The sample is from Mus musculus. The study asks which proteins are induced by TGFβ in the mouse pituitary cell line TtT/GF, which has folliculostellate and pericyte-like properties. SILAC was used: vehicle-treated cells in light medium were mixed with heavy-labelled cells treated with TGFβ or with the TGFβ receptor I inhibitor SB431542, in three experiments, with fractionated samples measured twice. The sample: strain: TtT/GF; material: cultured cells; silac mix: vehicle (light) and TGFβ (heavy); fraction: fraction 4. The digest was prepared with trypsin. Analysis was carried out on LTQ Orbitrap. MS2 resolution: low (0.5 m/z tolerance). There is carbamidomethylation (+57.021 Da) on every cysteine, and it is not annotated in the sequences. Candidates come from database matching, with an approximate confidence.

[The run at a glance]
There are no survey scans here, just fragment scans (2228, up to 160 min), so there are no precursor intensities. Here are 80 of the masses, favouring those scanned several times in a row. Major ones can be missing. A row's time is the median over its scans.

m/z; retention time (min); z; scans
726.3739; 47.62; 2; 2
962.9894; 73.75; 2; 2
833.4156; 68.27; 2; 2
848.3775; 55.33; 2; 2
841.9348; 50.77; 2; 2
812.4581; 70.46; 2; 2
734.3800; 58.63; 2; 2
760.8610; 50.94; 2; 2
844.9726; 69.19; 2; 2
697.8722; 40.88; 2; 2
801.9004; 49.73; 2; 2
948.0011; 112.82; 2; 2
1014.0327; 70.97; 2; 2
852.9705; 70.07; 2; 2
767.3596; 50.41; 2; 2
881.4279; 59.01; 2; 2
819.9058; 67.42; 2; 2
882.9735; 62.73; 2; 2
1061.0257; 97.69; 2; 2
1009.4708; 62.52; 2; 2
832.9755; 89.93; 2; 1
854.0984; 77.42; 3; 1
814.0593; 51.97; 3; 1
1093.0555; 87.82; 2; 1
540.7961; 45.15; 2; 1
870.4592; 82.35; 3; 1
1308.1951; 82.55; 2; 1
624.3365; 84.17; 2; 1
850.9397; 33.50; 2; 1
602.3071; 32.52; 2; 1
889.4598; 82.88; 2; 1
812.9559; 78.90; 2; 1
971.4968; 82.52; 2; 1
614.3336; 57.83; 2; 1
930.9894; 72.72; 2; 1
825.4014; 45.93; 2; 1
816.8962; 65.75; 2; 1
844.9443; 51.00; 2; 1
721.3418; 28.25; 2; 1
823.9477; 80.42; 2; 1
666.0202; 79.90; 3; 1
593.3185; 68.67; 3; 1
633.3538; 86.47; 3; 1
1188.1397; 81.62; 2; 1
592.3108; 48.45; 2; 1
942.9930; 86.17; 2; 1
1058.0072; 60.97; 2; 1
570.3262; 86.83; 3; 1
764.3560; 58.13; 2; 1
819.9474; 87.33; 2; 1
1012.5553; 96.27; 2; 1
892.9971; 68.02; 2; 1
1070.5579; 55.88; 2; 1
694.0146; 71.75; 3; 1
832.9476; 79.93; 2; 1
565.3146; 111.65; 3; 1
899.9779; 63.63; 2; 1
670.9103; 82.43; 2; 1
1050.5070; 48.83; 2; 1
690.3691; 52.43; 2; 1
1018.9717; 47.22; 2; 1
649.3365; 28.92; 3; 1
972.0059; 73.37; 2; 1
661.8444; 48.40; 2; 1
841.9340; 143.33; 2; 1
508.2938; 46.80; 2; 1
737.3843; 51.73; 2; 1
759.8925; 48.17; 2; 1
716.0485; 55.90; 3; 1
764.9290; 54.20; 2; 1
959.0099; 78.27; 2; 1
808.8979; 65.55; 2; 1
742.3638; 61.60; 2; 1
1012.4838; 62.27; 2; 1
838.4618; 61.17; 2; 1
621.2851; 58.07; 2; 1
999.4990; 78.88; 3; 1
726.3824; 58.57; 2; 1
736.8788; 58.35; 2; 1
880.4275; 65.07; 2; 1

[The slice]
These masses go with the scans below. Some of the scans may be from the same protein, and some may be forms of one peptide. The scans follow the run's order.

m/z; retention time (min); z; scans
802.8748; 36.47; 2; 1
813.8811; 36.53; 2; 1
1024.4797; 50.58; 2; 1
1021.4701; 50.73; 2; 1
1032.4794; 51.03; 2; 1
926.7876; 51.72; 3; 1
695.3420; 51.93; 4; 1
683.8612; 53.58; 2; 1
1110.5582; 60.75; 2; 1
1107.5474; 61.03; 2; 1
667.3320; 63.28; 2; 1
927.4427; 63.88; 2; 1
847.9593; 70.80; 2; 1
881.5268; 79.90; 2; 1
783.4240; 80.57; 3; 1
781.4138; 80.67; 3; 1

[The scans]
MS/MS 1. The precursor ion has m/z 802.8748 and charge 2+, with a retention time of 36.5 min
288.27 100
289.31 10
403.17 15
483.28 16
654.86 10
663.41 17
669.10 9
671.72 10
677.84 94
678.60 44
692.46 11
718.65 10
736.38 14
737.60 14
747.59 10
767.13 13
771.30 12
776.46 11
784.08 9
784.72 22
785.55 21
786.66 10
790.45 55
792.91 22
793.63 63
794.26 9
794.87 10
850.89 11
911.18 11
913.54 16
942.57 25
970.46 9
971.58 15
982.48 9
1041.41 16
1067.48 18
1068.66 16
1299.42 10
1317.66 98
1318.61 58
Assignment: YSPSEAGLHEMDIR
Confidence in the match: very high
Alternative assignments: none close
From: Filamin-A (Flna, Q8BTM8)
Peaks accounted for:
288.27 100 y(2)
289.31 10 n/a
403.17 15 y(3)
483.28 16 n/a
654.86 10 n/a
663.41 17 y(5)
669.10 9 n/a
671.72 10 n/a
677.84 94 y(12)(2+)
678.60 44 n/a
692.46 11 b(7)
718.65 10 n/a
736.38 14 n/a
737.60 14 n/a
747.59 10 n/a
767.13 13 n/a
771.30 12 n/a
776.46 11 n/a
784.08 9 n/a
784.72 22 n/a
785.55 21 n/a
786.66 10 n/a
790.45 55 n/a
792.91 22 n/a
793.63 63 prec-H2O(2+)
794.26 9 n/a
794.87 10 n/a
850.89 11 n/a
911.18 11 n/a
913.54 16 y(7)
942.57 25 b(9)
970.46 9 y(8)
971.58 15 n/a
982.48 9 n/a
1041.41 16 n/a
1067.48 18 n/a
1068.66 16 n/a
1299.42 10 n/a
1317.66 98 b(12)
1318.61 58 b(12) isotope

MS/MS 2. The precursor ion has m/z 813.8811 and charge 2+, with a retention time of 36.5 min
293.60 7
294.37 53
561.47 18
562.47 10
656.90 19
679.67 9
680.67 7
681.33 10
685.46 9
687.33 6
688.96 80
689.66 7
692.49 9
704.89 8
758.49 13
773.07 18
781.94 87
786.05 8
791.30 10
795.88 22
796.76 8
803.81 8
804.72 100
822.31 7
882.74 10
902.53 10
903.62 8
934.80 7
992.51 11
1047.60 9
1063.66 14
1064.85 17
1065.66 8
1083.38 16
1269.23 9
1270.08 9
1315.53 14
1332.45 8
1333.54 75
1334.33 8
Compared with scan 1, the neutral mass is about 22.01 Da heavier. Recurring here: that scan's b(7). Shifted by that mass, divided by the ion's charge: that scan's y(5) to 685.46, y(8) to 992.51, y(12)(2+) to 688.96.
Assignment: YSPSEAGLHEM[Oxidation]DIR[Label:13C(6)]
Confidence in the match: very high
Alternative assignments: none close
From: Filamin-A (Flna, Q8BTM8)
Peaks accounted for:
293.60 7 n/a
294.37 53 y(2)
561.47 18 n/a
562.47 10 n/a
656.90 19 n/a
679.67 9 n/a
680.67 7 n/a
681.33 10 n/a
685.46 9 y(5)
687.33 6 n/a
688.96 80 y(12)(2+)
689.66 7 n/a
692.49 9 b(7)
704.89 8 n/a
758.49 13 n/a
773.07 18 n/a
781.94 87 n/a
786.05 8 n/a
791.30 10 n/a
795.88 22 n/a
796.76 8 n/a
803.81 8 n/a
804.72 100 prec-H2O(2+)
822.31 7 y(6)
882.74 10 n/a
902.53 10 n/a
903.62 8 n/a
934.80 7 n/a
992.51 11 y(8)
1047.60 9 n/a
1063.66 14 y(9)
1064.85 17 n/a
1065.66 8 n/a
1083.38 16 n/a
1269.23 9 n/a
1270.08 9 n/a
1315.53 14 b(12)-H2O
1332.45 8 n/a
1333.54 75 b(12)
1334.33 8 n/a

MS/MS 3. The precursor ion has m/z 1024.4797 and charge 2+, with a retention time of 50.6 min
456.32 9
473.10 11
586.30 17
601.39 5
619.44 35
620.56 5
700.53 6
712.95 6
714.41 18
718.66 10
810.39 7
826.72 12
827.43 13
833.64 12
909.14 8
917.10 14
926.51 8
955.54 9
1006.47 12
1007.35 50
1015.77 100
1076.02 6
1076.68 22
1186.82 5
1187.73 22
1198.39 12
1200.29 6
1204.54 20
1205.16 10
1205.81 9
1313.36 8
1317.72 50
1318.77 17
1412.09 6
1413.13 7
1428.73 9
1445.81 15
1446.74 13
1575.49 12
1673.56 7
Assignment: QSCGGLQLQNEDVYMATK[Label:13C(6)]
Confidence in the match: very high
Alternative assignments: none close
From: Mitochondrial 10-formyltetrahydrofolate dehydrogenase (Aldh1l2, Q8K009)
Peaks accounted for:
456.32 9 y(4)
473.10 11 b(5)-NH3
586.30 17 b(6)-NH3
601.39 5 y(5)-H2O
619.44 35 y(5)
620.56 5 y(5) isotope
700.53 6 y(6)-H2O
712.95 6 n/a
714.41 18 b(7)-NH3
718.66 10 y(6)
810.39 7 n/a
826.72 12 n/a
827.43 13 b(8)-NH3
833.64 12 y(7)
909.14 8 n/a
917.10 14 y(16)(2+)
926.51 8 n/a
955.54 9 b(9)-NH3
1006.47 12 n/a
1007.35 50 n/a
1015.77 100 prec-H2O(2+)
1076.02 6 n/a
1076.68 22 y(9)
1186.82 5 y(10)-H2O
1187.73 22 y(10)-NH3 or a(11)
1198.39 12 n/a
1200.29 6 n/a
1204.54 20 y(10)
1205.16 10 n/a
1205.81 9 n/a
1313.36 8 n/a
1317.72 50 y(11)
1318.77 17 y(11) isotope
1412.09 6 n/a
1413.13 7 n/a
1428.73 9 y(12)-NH3
1445.81 15 y(12)
1446.74 13 y(12) isotope
1575.49 12 n/a
1673.56 7 n/a

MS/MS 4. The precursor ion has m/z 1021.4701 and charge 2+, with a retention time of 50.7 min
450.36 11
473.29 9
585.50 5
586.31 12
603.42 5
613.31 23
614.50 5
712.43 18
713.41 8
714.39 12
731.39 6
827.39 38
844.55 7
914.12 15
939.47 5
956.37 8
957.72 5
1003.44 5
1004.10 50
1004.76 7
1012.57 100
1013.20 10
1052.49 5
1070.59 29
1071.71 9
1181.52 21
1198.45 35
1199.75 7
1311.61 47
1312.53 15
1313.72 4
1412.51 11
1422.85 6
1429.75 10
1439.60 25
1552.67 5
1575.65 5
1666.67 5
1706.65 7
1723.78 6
Against scan 3, this peptide measures about 6.02 Da lighter. Shifted by that mass: scan 3's y(4) to 450.36, y(5) to 613.31, y(6) to 712.43, y(7) to 827.39, y(9) to 1070.59.
Assignment: QSCGGLQLQNEDVYMATK
Confidence in the match: very high
Alternative assignments: none close
From: Mitochondrial 10-formyltetrahydrofolate dehydrogenase (Aldh1l2, Q8K009)
Peaks accounted for:
450.36 11 y(4)
473.29 9 b(5)-NH3
585.50 5 n/a
586.31 12 b(6)-NH3
603.42 5 b(6)
613.31 23 y(5)
614.50 5 y(5) isotope
712.43 18 y(6)
713.41 8 n/a
714.39 12 b(7)-NH3
731.39 6 b(7)
827.39 38 y(7)
844.55 7 b(8)
914.12 15 y(16)(2+)
939.47 5 y(8)-NH3
956.37 8 y(8)
957.72 5 y(17)(2+)
1003.44 5 n/a
1004.10 50 n/a
1004.76 7 n/a
1012.57 100 prec-H2O(2+)
1013.20 10 n/a
1052.49 5 y(9)-H2O
1070.59 29 y(9)
1071.71 9 y(9) isotope
1181.52 21 y(10)-NH3
1198.45 35 y(10)
1199.75 7 n/a
1311.61 47 y(11)
1312.53 15 n/a
1313.72 4 n/a
1412.51 11 b(13)-NH3
1422.85 6 y(12)-NH3
1429.75 10 b(13)
1439.60 25 y(12)
1552.67 5 y(13)
1575.65 5 b(14)-NH3
1666.67 5 y(15)
1706.65 7 b(15)-NH3
1723.78 6 b(15)

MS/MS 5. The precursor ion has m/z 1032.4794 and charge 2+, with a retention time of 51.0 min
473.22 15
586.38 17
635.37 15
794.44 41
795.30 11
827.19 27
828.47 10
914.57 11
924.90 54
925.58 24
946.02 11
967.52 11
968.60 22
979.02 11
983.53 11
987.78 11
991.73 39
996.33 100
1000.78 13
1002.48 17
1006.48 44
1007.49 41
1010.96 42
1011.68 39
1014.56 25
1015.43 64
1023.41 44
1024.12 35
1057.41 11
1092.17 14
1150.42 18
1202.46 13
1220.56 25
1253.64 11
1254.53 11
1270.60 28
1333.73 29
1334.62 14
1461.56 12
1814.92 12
Against scan 3, the neutral mass is about 16.00 Da heavier. Shifted by that mass, divided by the ion's charge: scan 3's y(5) to 635.37, y(10) to 1220.56, y(11) to 1333.73, y(12) to 1461.56, y(16)(2+) to 924.90.
Assignment: QSCGGLQLQNEDVYM[Oxidation]ATK[Label:13C(6)]
Confidence in the match: high
Alternative assignments: none close
From: Mitochondrial 10-formyltetrahydrofolate dehydrogenase (Aldh1l2, Q8K009)
Peaks accounted for:
473.22 15 b(5)-NH3
586.38 17 b(6)-NH3
635.37 15 y(5)
794.44 41 n/a
795.30 11 n/a
827.19 27 n/a
828.47 10 n/a
914.57 11 n/a
924.90 54 y(16)(2+)
925.58 24 n/a
946.02 11 n/a
967.52 11 n/a
968.60 22 y(17)(2+)
979.02 11 n/a
983.53 11 n/a
987.78 11 n/a
991.73 39 n/a
996.33 100 n/a
1000.78 13 n/a
1002.48 17 n/a
1006.48 44 n/a
1007.49 41 n/a
1010.96 42 n/a
1011.68 39 n/a
1014.56 25 n/a
1015.43 64 n/a
1023.41 44 prec-H2O(2+)
1024.12 35 n/a
1057.41 11 n/a
1092.17 14 n/a
1150.42 18 n/a
1202.46 13 y(10)-H2O
1220.56 25 y(10)
1253.64 11 n/a
1254.53 11 n/a
1270.60 28 n/a
1333.73 29 y(11)
1334.62 14 y(11) isotope
1461.56 12 y(12)
1814.92 12 n/a

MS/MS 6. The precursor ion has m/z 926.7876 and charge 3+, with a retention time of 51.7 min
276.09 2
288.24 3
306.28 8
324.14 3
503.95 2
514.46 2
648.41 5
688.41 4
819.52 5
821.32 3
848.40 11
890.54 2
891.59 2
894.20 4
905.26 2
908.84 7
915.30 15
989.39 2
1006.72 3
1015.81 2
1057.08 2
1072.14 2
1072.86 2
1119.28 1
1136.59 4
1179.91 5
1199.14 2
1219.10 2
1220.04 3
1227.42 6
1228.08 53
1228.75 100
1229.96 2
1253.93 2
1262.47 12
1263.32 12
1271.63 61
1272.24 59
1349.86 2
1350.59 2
Assignment: VHSPSGALEECYVTEIDQDK[Label:13C(6)]YAVR[Label:13C(6)]
Confidence in the match: very high
Alternative assignments: none close
From: Filamin-A (Flna, Q8BTM8)
Peaks accounted for:
276.09 2 n/a
288.24 3 n/a
306.28 8 b(3)-H2O
324.14 3 b(3)
503.95 2 n/a
514.46 2 y(4)
648.41 5 y(5)
688.41 4 n/a
819.52 5 n/a
821.32 3 b(15)-H2O(2+)
848.40 11 y(22)(3+)
890.54 2 n/a
891.59 2 y(7)
894.20 4 n/a
905.26 2 n/a
908.84 7 n/a
915.30 15 n/a
989.39 2 n/a
1006.72 3 n/a
1015.81 2 y(16)(2+)
1057.08 2 b(19)-H2O(2+)
1072.14 2 y(17)(2+)
1072.86 2 n/a
1119.28 1 n/a
1136.59 4 n/a
1179.91 5 y(20)(2+)
1199.14 2 n/a
1219.10 2 n/a
1220.04 3 n/a
1227.42 6 n/a
1228.08 53 y(21)(2+)
1228.75 100 n/a
1229.96 2 n/a
1253.93 2 n/a
1262.47 12 y(22)-H2O(2+)
1263.32 12 n/a
1271.63 61 y(22)(2+)
1272.24 59 n/a
1349.86 2 n/a
1350.59 2 n/a

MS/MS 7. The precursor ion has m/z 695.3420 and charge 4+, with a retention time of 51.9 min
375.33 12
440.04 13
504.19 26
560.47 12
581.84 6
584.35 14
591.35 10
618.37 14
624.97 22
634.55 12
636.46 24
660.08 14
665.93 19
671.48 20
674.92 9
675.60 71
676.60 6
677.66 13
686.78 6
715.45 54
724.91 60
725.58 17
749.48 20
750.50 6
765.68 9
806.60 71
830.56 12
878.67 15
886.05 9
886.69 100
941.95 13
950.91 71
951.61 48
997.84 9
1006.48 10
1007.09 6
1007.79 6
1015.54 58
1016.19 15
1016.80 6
Assignment: VHSPSGALEECYVTEIDQDK[Label:13C(6)]YAVR[Label:13C(6)]
Confidence in the match: high
Alternative assignments: none close
From: Filamin-A (Flna, Q8BTM8)
Peaks accounted for:
375.33 12 b(8)(2+)
440.04 13 b(9)(2+)
504.19 26 y(8)(2+) or b(10)(2+)
560.47 12 y(9)(2+)
581.84 6 n/a
584.35 14 b(11)(2+)
591.35 10 n/a
618.37 14 b(7)-H2O
624.97 22 y(10)(2+)
634.55 12 y(15)(3+)
636.46 24 b(7)
660.08 14 n/a
665.93 19 b(12)(2+)
671.48 20 n/a
674.92 9 n/a
675.60 71 y(11)(2+)
676.60 6 n/a
677.66 13 y(16)(3+)
686.78 6 n/a
715.45 54 b(13)(2+) or y(17)(3+)
724.91 60 y(12)(2+)
725.58 17 n/a
749.48 20 b(8)
750.50 6 b(8) isotope
765.68 9 n/a
806.60 71 y(13)(2+)
830.56 12 b(15)(2+)
878.67 15 n/a
886.05 9 n/a
886.69 100 y(14)(2+)
941.95 13 n/a
950.91 71 y(15)(2+)
951.61 48 n/a
997.84 9 n/a
1006.48 10 n/a
1007.09 6 n/a
1007.79 6 b(10)
1015.54 58 y(16)(2+)
1016.19 15 n/a
1016.80 6 n/a

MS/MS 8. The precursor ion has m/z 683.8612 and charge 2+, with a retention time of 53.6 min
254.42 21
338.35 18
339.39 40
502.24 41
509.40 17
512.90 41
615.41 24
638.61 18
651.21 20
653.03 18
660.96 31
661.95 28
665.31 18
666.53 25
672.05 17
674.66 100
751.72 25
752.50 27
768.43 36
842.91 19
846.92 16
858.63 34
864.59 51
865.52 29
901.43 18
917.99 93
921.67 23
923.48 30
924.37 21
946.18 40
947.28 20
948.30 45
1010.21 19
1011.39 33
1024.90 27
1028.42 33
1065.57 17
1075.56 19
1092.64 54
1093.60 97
Assignment: ICEVINEAVWK[Label:13C(6)]
Confidence in the match: very high
Alternative assignments: none close
From: Tripeptidyl-peptidase 2 (Tpp2, Q64514)
Peaks accounted for:
254.42 21 n/a
338.35 18 n/a
339.39 40 y(2)
502.24 41 b(4)
509.40 17 y(4)
512.90 41 n/a
615.41 24 b(5)
638.61 18 n/a
651.21 20 n/a
653.03 18 n/a
660.96 31 n/a
661.95 28 n/a
665.31 18 n/a
666.53 25 n/a
672.05 17 n/a
674.66 100 prec-H2O(2+)
751.72 25 n/a
752.50 27 y(6)
768.43 36 n/a
842.91 19 n/a
846.92 16 n/a
858.63 34 n/a
864.59 51 n/a
865.52 29 y(7)
901.43 18 n/a
917.99 93 n/a
921.67 23 n/a
923.48 30 n/a
924.37 21 n/a
946.18 40 n/a
947.28 20 n/a
948.30 45 n/a
1010.21 19 n/a
1011.39 33 n/a
1024.90 27 n/a
1028.42 33 b(9)
1065.57 17 n/a
1075.56 19 y(9)-H2O
1092.64 54 n/a
1093.60 97 y(9)

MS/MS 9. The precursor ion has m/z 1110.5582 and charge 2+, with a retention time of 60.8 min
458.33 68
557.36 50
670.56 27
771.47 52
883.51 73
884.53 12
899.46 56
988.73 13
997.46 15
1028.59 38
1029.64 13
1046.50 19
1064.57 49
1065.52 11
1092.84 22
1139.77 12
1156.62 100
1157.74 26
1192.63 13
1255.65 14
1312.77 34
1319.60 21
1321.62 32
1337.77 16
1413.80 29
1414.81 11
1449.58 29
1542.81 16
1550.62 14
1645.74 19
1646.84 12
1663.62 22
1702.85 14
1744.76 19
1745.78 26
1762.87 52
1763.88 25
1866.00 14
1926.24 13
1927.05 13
Assignment: LLQYCETGVQEGATLVYGGR[Label:13C(6)]
Confidence in the match: very high
Alternative assignments: none close
From: Mitochondrial 10-formyltetrahydrofolate dehydrogenase (Aldh1l2, Q8K009)
Peaks accounted for:
458.33 68 y(4)
557.36 50 y(5)
670.56 27 y(6)
771.47 52 y(7)
883.51 73 n/a
884.53 12 n/a
899.46 56 y(9)
988.73 13 y(18)-H2O(2+)
997.46 15 y(18)(2+)
1028.59 38 y(10)
1029.64 13 y(10) isotope
1046.50 19 b(9)-H2O
1064.57 49 b(9)
1065.52 11 b(9) isotope
1092.84 22 n/a
1139.77 12 n/a
1156.62 100 y(11)
1157.74 26 y(11) isotope
1192.63 13 b(10)
1255.65 14 y(12)
1312.77 34 y(13)
1319.60 21 n/a
1321.62 32 b(11)
1337.77 16 n/a
1413.80 29 y(14)
1414.81 11 y(14) isotope
1449.58 29 b(13)
1542.81 16 y(15)
1550.62 14 b(14)
1645.74 19 b(15)-H2O
1646.84 12 n/a
1663.62 22 n/a
1702.85 14 y(16)
1744.76 19 n/a
1745.78 26 b(16)-NH3
1762.87 52 b(16)
1763.88 25 b(16) isotope
1866.00 14 y(17)
1926.24 13 n/a
1927.05 13 n/a

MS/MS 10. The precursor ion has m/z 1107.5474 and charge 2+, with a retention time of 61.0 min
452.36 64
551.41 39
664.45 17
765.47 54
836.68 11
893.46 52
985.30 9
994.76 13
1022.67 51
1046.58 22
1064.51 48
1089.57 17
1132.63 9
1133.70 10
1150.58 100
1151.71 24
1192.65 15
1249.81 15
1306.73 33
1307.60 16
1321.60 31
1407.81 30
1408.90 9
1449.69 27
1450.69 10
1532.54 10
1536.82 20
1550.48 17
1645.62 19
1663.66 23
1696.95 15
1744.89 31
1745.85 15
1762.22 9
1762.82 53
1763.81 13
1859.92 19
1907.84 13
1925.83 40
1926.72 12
Against scan 9, the neutral mass is about 6.02 Da lighter. Recurring here: scan 9's b(9), b(10), b(11), b(13) and b(16). Shifted by that mass: scan 9's y(4) to 452.36, y(5) to 551.41, y(6) to 664.45, y(7) to 765.47, y(9) to 893.46.
Assignment: LLQYCETGVQEGATLVYGGR
Confidence in the match: very high
Alternative assignments: none close
From: Mitochondrial 10-formyltetrahydrofolate dehydrogenase (Aldh1l2, Q8K009)
Peaks accounted for:
452.36 64 y(4)
551.41 39 y(5)
664.45 17 y(6)
765.47 54 y(7)
836.68 11 y(8)
893.46 52 y(9)
985.30 9 n/a
994.76 13 y(18)(2+)
1022.67 51 y(10)
1046.58 22 b(9)-H2O
1064.51 48 b(9)
1089.57 17 n/a
1132.63 9 y(11)-H2O
1133.70 10 n/a
1150.58 100 y(11)
1151.71 24 y(11) isotope
1192.65 15 b(10)
1249.81 15 y(12)
1306.73 33 y(13)
1307.60 16 y(13) isotope
1321.60 31 b(11)
1407.81 30 y(14)
1408.90 9 y(14) isotope
1449.69 27 b(13)
1450.69 10 b(13) isotope
1532.54 10 n/a
1536.82 20 y(15)
1550.48 17 n/a
1645.62 19 n/a
1663.66 23 n/a
1696.95 15 y(16)
1744.89 31 b(16)-H2O
1745.85 15 n/a
1762.22 9 n/a
1762.82 53 b(16)
1763.81 13 b(16) isotope
1859.92 19 y(17)
1907.84 13 n/a
1925.83 40 b(17)
1926.72 12 b(17) isotope

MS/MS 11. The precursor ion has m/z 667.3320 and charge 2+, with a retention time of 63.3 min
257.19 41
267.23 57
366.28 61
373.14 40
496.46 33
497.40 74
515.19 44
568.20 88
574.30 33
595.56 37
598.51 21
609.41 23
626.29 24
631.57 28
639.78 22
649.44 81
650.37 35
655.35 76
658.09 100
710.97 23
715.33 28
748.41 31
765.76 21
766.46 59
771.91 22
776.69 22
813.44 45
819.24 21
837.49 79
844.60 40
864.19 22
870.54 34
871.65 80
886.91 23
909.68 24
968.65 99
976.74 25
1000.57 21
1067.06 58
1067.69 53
Assignment: GEFEGFVAMVNK[Label:13C(6)]
Confidence in the match: very high
Alternative assignments: none close
From: Dipeptidyl peptidase 3 (Dpp3, Q99KK7)
Peaks accounted for:
257.19 41 n/a
267.23 57 y(2)
366.28 61 y(3)
373.14 40 n/a
496.46 33 n/a
497.40 74 y(4)
515.19 44 n/a
568.20 88 y(5)
574.30 33 n/a
595.56 37 n/a
598.51 21 n/a
609.41 23 n/a
626.29 24 n/a
631.57 28 n/a
639.78 22 n/a
649.44 81 n/a
650.37 35 n/a
655.35 76 n/a
658.09 100 prec-H2O(2+)
710.97 23 n/a
715.33 28 n/a
748.41 31 b(7)-H2O
765.76 21 n/a
766.46 59 b(7)
771.91 22 n/a
776.69 22 n/a
813.44 45 n/a
819.24 21 n/a
837.49 79 b(8)
844.60 40 n/a
864.19 22 n/a
870.54 34 n/a
871.65 80 y(8)
886.91 23 n/a
909.68 24 n/a
968.65 99 b(9)
976.74 25 n/a
1000.57 21 y(9)
1067.06 58 n/a
1067.69 53 b(10)

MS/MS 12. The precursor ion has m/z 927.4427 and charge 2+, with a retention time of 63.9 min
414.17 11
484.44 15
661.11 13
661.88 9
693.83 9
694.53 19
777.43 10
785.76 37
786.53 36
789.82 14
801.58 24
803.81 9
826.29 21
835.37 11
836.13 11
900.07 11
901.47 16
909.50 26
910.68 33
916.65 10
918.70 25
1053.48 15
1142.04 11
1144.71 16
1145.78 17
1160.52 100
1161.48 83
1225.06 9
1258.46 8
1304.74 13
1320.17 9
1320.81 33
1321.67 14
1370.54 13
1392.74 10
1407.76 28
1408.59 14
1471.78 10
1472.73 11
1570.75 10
Assignment: IAVYSCPFDGM[Oxidation]ITETK[Label:13C(6)]
Confidence in the match: very high
Alternative assignments: none close
From: T-complex protein 1 subunit theta (Cct8, P42932)
Peaks accounted for:
414.17 11 n/a
484.44 15 y(4)
661.11 13 y(11)(2+)
661.88 9 n/a
693.83 9 n/a
694.53 19 b(6)
777.43 10 n/a
785.76 37 y(13)(2+)
786.53 36 n/a
789.82 14 n/a
801.58 24 y(7)
803.81 9 n/a
826.29 21 n/a
835.37 11 y(14)(2+)
836.13 11 n/a
900.07 11 n/a
901.47 16 n/a
909.50 26 n/a
910.68 33 n/a
916.65 10 y(8)
918.70 25 prec-H2O(2+)
1053.48 15 b(9)
1142.04 11 n/a
1144.71 16 n/a
1145.78 17 n/a
1160.52 100 y(10)
1161.48 83 y(10) isotope
1225.06 9 n/a
1258.46 8 n/a
1304.74 13 n/a
1320.17 9 n/a
1320.81 33 y(11)
1321.67 14 y(11) isotope
1370.54 13 b(12)
1392.74 10 n/a
1407.76 28 y(12)
1408.59 14 y(12) isotope
1471.78 10 b(13)
1472.73 11 n/a
1570.75 10 y(13)

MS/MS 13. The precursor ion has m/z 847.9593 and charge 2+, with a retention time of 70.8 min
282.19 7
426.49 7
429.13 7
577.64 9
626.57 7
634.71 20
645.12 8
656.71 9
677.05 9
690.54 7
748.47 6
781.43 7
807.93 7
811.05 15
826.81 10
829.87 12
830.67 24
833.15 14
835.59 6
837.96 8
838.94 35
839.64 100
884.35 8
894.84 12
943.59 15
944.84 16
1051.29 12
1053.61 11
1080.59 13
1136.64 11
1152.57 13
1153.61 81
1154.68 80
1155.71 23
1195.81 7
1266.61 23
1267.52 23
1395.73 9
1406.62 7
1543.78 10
Assignment: EAVELPLTHFELYK[Label:13C(6)]
Confidence in the match: moderate
Alternative assignments: none close
From: 26S proteasome regulatory subunit 6B (Psmc4, P54775), if the peptide is right
Peaks accounted for:
282.19 7 b(3)-H2O
426.49 7 n/a
429.13 7 n/a
577.64 9 y(9)(2+)
626.57 7 n/a
634.71 20 n/a
645.12 8 n/a
656.71 9 n/a
677.05 9 n/a
690.54 7 b(12)(2+)
748.47 6 n/a
781.43 7 n/a
807.93 7 n/a
811.05 15 n/a
826.81 10 n/a
829.87 12 n/a
830.67 24 n/a
833.15 14 n/a
835.59 6 b(8)-H2O
837.96 8 n/a
838.94 35 prec-H2O(2+)
839.64 100 n/a
884.35 8 n/a
894.84 12 n/a
943.59 15 y(7)
944.84 16 n/a
1051.29 12 n/a
1053.61 11 n/a
1080.59 13 n/a
1136.64 11 y(9)-NH3
1152.57 13 n/a
1153.61 81 y(9)
1154.68 80 n/a
1155.71 23 n/a
1195.81 7 n/a
1266.61 23 y(10) or b(11)
1267.52 23 n/a
1395.73 9 y(11)
1406.62 7 n/a
1543.78 10 n/a

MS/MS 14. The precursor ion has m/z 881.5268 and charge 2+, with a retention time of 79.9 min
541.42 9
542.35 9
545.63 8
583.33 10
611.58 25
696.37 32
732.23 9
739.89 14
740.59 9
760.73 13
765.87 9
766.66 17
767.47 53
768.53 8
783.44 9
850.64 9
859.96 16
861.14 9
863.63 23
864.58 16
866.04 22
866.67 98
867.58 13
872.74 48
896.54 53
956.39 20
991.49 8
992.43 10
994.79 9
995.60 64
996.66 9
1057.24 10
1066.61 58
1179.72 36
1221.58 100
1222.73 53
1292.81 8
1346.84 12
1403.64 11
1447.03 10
Assignment: IEQVILAEPGAVLLYK[Label:13C(6)]
Confidence in the match: very high
Alternative assignments: none close
From: Conserved oligomeric Golgi complex subunit 6 (Cog6, Q8R3I3)
Peaks accounted for:
541.42 9 n/a
542.35 9 y(4)
545.63 8 n/a
583.33 10 b(5)
611.58 25 n/a
696.37 32 b(6)
732.23 9 n/a
739.89 14 n/a
740.59 9 n/a
760.73 13 y(14)(2+)
765.87 9 n/a
766.66 17 n/a
767.47 53 b(7)
768.53 8 b(7) isotope
783.44 9 n/a
850.64 9 n/a
859.96 16 n/a
861.14 9 n/a
863.63 23 n/a
864.58 16 n/a
866.04 22 n/a
866.67 98 y(8)
867.58 13 y(8) isotope
872.74 48 prec-H2O(2+)
896.54 53 b(8)
956.39 20 n/a
991.49 8 n/a
992.43 10 n/a
994.79 9 n/a
995.60 64 y(9)
996.66 9 y(9) isotope
1057.24 10 n/a
1066.61 58 y(10)
1179.72 36 y(11)
1221.58 100 n/a
1222.73 53 n/a
1292.81 8 y(12)
1346.84 12 n/a
1403.64 11 n/a
1447.03 10 n/a

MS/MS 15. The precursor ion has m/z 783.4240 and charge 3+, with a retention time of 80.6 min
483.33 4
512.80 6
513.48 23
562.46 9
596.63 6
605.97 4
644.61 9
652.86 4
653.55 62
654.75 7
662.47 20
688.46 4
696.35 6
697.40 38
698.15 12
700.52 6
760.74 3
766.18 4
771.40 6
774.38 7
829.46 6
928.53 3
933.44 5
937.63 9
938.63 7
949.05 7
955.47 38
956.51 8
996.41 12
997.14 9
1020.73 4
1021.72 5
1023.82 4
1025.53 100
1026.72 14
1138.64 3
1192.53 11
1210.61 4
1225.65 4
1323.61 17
Assignment: ASGPGLNTTGVPASLPVEFTIDAK[Label:13C(6)]
Confidence in the match: high
Alternative assignments: none close
From: Filamin-A (Flna, Q8BTM8)
Peaks accounted for:
483.33 4 b(6)
512.80 6 n/a
513.48 23 y(9)(2+)
562.46 9 b(13)(2+)
596.63 6 n/a
605.97 4 b(14)(2+)
644.61 9 n/a
652.86 4 n/a
653.55 62 b(15)-H2O(2+)
654.75 7 n/a
662.47 20 b(15)(2+)
688.46 4 y(13)-H2O(2+)
696.35 6 n/a
697.40 38 y(13)(2+)
698.15 12 n/a
700.52 6 y(6)
760.74 3 n/a
766.18 4 n/a
771.40 6 a(9)
774.38 7 n/a
829.46 6 y(7)
928.53 3 y(8)
933.44 5 y(18)(2+)
937.63 9 b(11)-H2O
938.63 7 b(11)-H2O isotope
949.05 7 b(20)(2+)
955.47 38 b(11)
956.51 8 b(11) isotope
996.41 12 b(21)-H2O(2+)
997.14 9 n/a
1020.73 4 n/a
1021.72 5 n/a
1023.82 4 n/a
1025.53 100 y(9)
1026.72 14 y(9) isotope
1138.64 3 y(10)
1192.53 11 b(14)-H2O
1210.61 4 b(14)
1225.65 4 y(11)
1323.61 17 b(15)

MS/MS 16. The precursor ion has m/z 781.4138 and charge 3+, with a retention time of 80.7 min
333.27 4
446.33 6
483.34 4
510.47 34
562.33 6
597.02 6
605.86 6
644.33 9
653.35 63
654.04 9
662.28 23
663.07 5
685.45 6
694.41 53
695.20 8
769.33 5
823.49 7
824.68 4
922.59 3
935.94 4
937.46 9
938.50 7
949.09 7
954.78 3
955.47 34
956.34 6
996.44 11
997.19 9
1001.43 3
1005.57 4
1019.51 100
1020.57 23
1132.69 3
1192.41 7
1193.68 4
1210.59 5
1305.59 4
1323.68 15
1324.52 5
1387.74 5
Against scan 15, this peptide measures about 6.03 Da lighter. The peaks in common include that scan's b(6), b(11), b(13)(2+), b(14), b(14)(2+), b(15), b(15)(2+) and b(20)(2+). Moved by the same mass, divided by the ion's charge: scan 15's y(6) to 694.41, y(7) to 823.49, y(8) to 922.59, y(9) to 1019.51, y(9)(2+) to 510.47.
Assignment: ASGPGLNTTGVPASLPVEFTIDAK
Confidence in the match: high
Alternative assignments: none close
From: Filamin-A (Flna, Q8BTM8)
Peaks accounted for:
333.27 4 y(3)
446.33 6 y(4)
483.34 4 b(6)
510.47 34 y(9)(2+)
562.33 6 b(13)(2+)
597.02 6 b(14)-H2O(2+)
605.86 6 b(14)(2+)
644.33 9 n/a
653.35 63 b(15)-H2O(2+)
654.04 9 n/a
662.28 23 b(15)(2+)
663.07 5 n/a
685.45 6 y(13)-H2O(2+)
694.41 53 y(6)
695.20 8 n/a
769.33 5 n/a
823.49 7 y(7)
824.68 4 y(7) isotope
922.59 3 y(8)
935.94 4 n/a
937.46 9 b(11)-H2O
938.50 7 n/a
949.09 7 b(20)(2+)
954.78 3 n/a
955.47 34 b(11)
956.34 6 b(11) isotope
996.44 11 b(21)-H2O(2+)
997.19 9 n/a
1001.43 3 y(9)-H2O
1005.57 4 b(21)(2+)
1019.51 100 y(9)
1020.57 23 y(9) isotope
1132.69 3 y(10)
1192.41 7 n/a
1193.68 4 n/a
1210.59 5 b(14)
1305.59 4 b(15)-H2O
1323.68 15 b(15)
1324.52 5 b(15) isotope
1387.74 5 y(13)

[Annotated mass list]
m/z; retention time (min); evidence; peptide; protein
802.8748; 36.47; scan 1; YSPSEAGLHEMDIR; Flna
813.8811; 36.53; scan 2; YSPSEAGLHEM[Oxidation]DIR[Label:13C(6)]; Flna
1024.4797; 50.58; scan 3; QSCGGLQLQNEDVYMATK[Label:13C(6)]; Aldh1l2
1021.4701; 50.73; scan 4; QSCGGLQLQNEDVYMATK; Aldh1l2
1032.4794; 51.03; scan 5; QSCGGLQLQNEDVYM[Oxidation]ATK[Label:13C(6)]; Aldh1l2
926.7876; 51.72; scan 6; VHSPSGALEECYVTEIDQDK[Label:13C(6)]YAVR[Label:13C(6)]; Flna
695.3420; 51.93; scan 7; VHSPSGALEECYVTEIDQDK[Label:13C(6)]YAVR[Label:13C(6)]; Flna
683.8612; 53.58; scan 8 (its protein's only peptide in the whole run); ICEVINEAVWK[Label:13C(6)]; Tpp2 (rests on one peptide)
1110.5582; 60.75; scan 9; LLQYCETGVQEGATLVYGGR[Label:13C(6)]; Aldh1l2
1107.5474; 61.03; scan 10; LLQYCETGVQEGATLVYGGR; Aldh1l2
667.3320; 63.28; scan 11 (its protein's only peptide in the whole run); GEFEGFVAMVNK[Label:13C(6)]; Dpp3 (rests on one peptide)
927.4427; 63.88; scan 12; IAVYSCPFDGM[Oxidation]ITETK[Label:13C(6)]; Cct8
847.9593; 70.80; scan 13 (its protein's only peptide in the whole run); EAVELPLTHFELYK[Label:13C(6)] (uncertain); Psmc4, if the peptide is right (rests on one peptide)
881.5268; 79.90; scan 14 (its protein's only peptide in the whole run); IEQVILAEPGAVLLYK[Label:13C(6)]; Cog6 (rests on one peptide)
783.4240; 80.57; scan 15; ASGPGLNTTGVPASLPVEFTIDAK[Label:13C(6)]; Flna
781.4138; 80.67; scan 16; ASGPGLNTTGVPASLPVEFTIDAK; Flna

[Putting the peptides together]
- Scans 1, 2, 6, 7, 15 and 16: 3 peptides of Filamin-A (Flna, Q8BTM8). These scans cover residues 1550-1573, 1832-1845 and 2368-2391 of its 2647 residues.
- Scans 3, 4, 5, 9 and 10: 2 peptides of Mitochondrial 10-formyltetrahydrofolate dehydrogenase (Aldh1l2, Q8K009). These scans cover residues 387-404 and 779-798 of its 923 residues.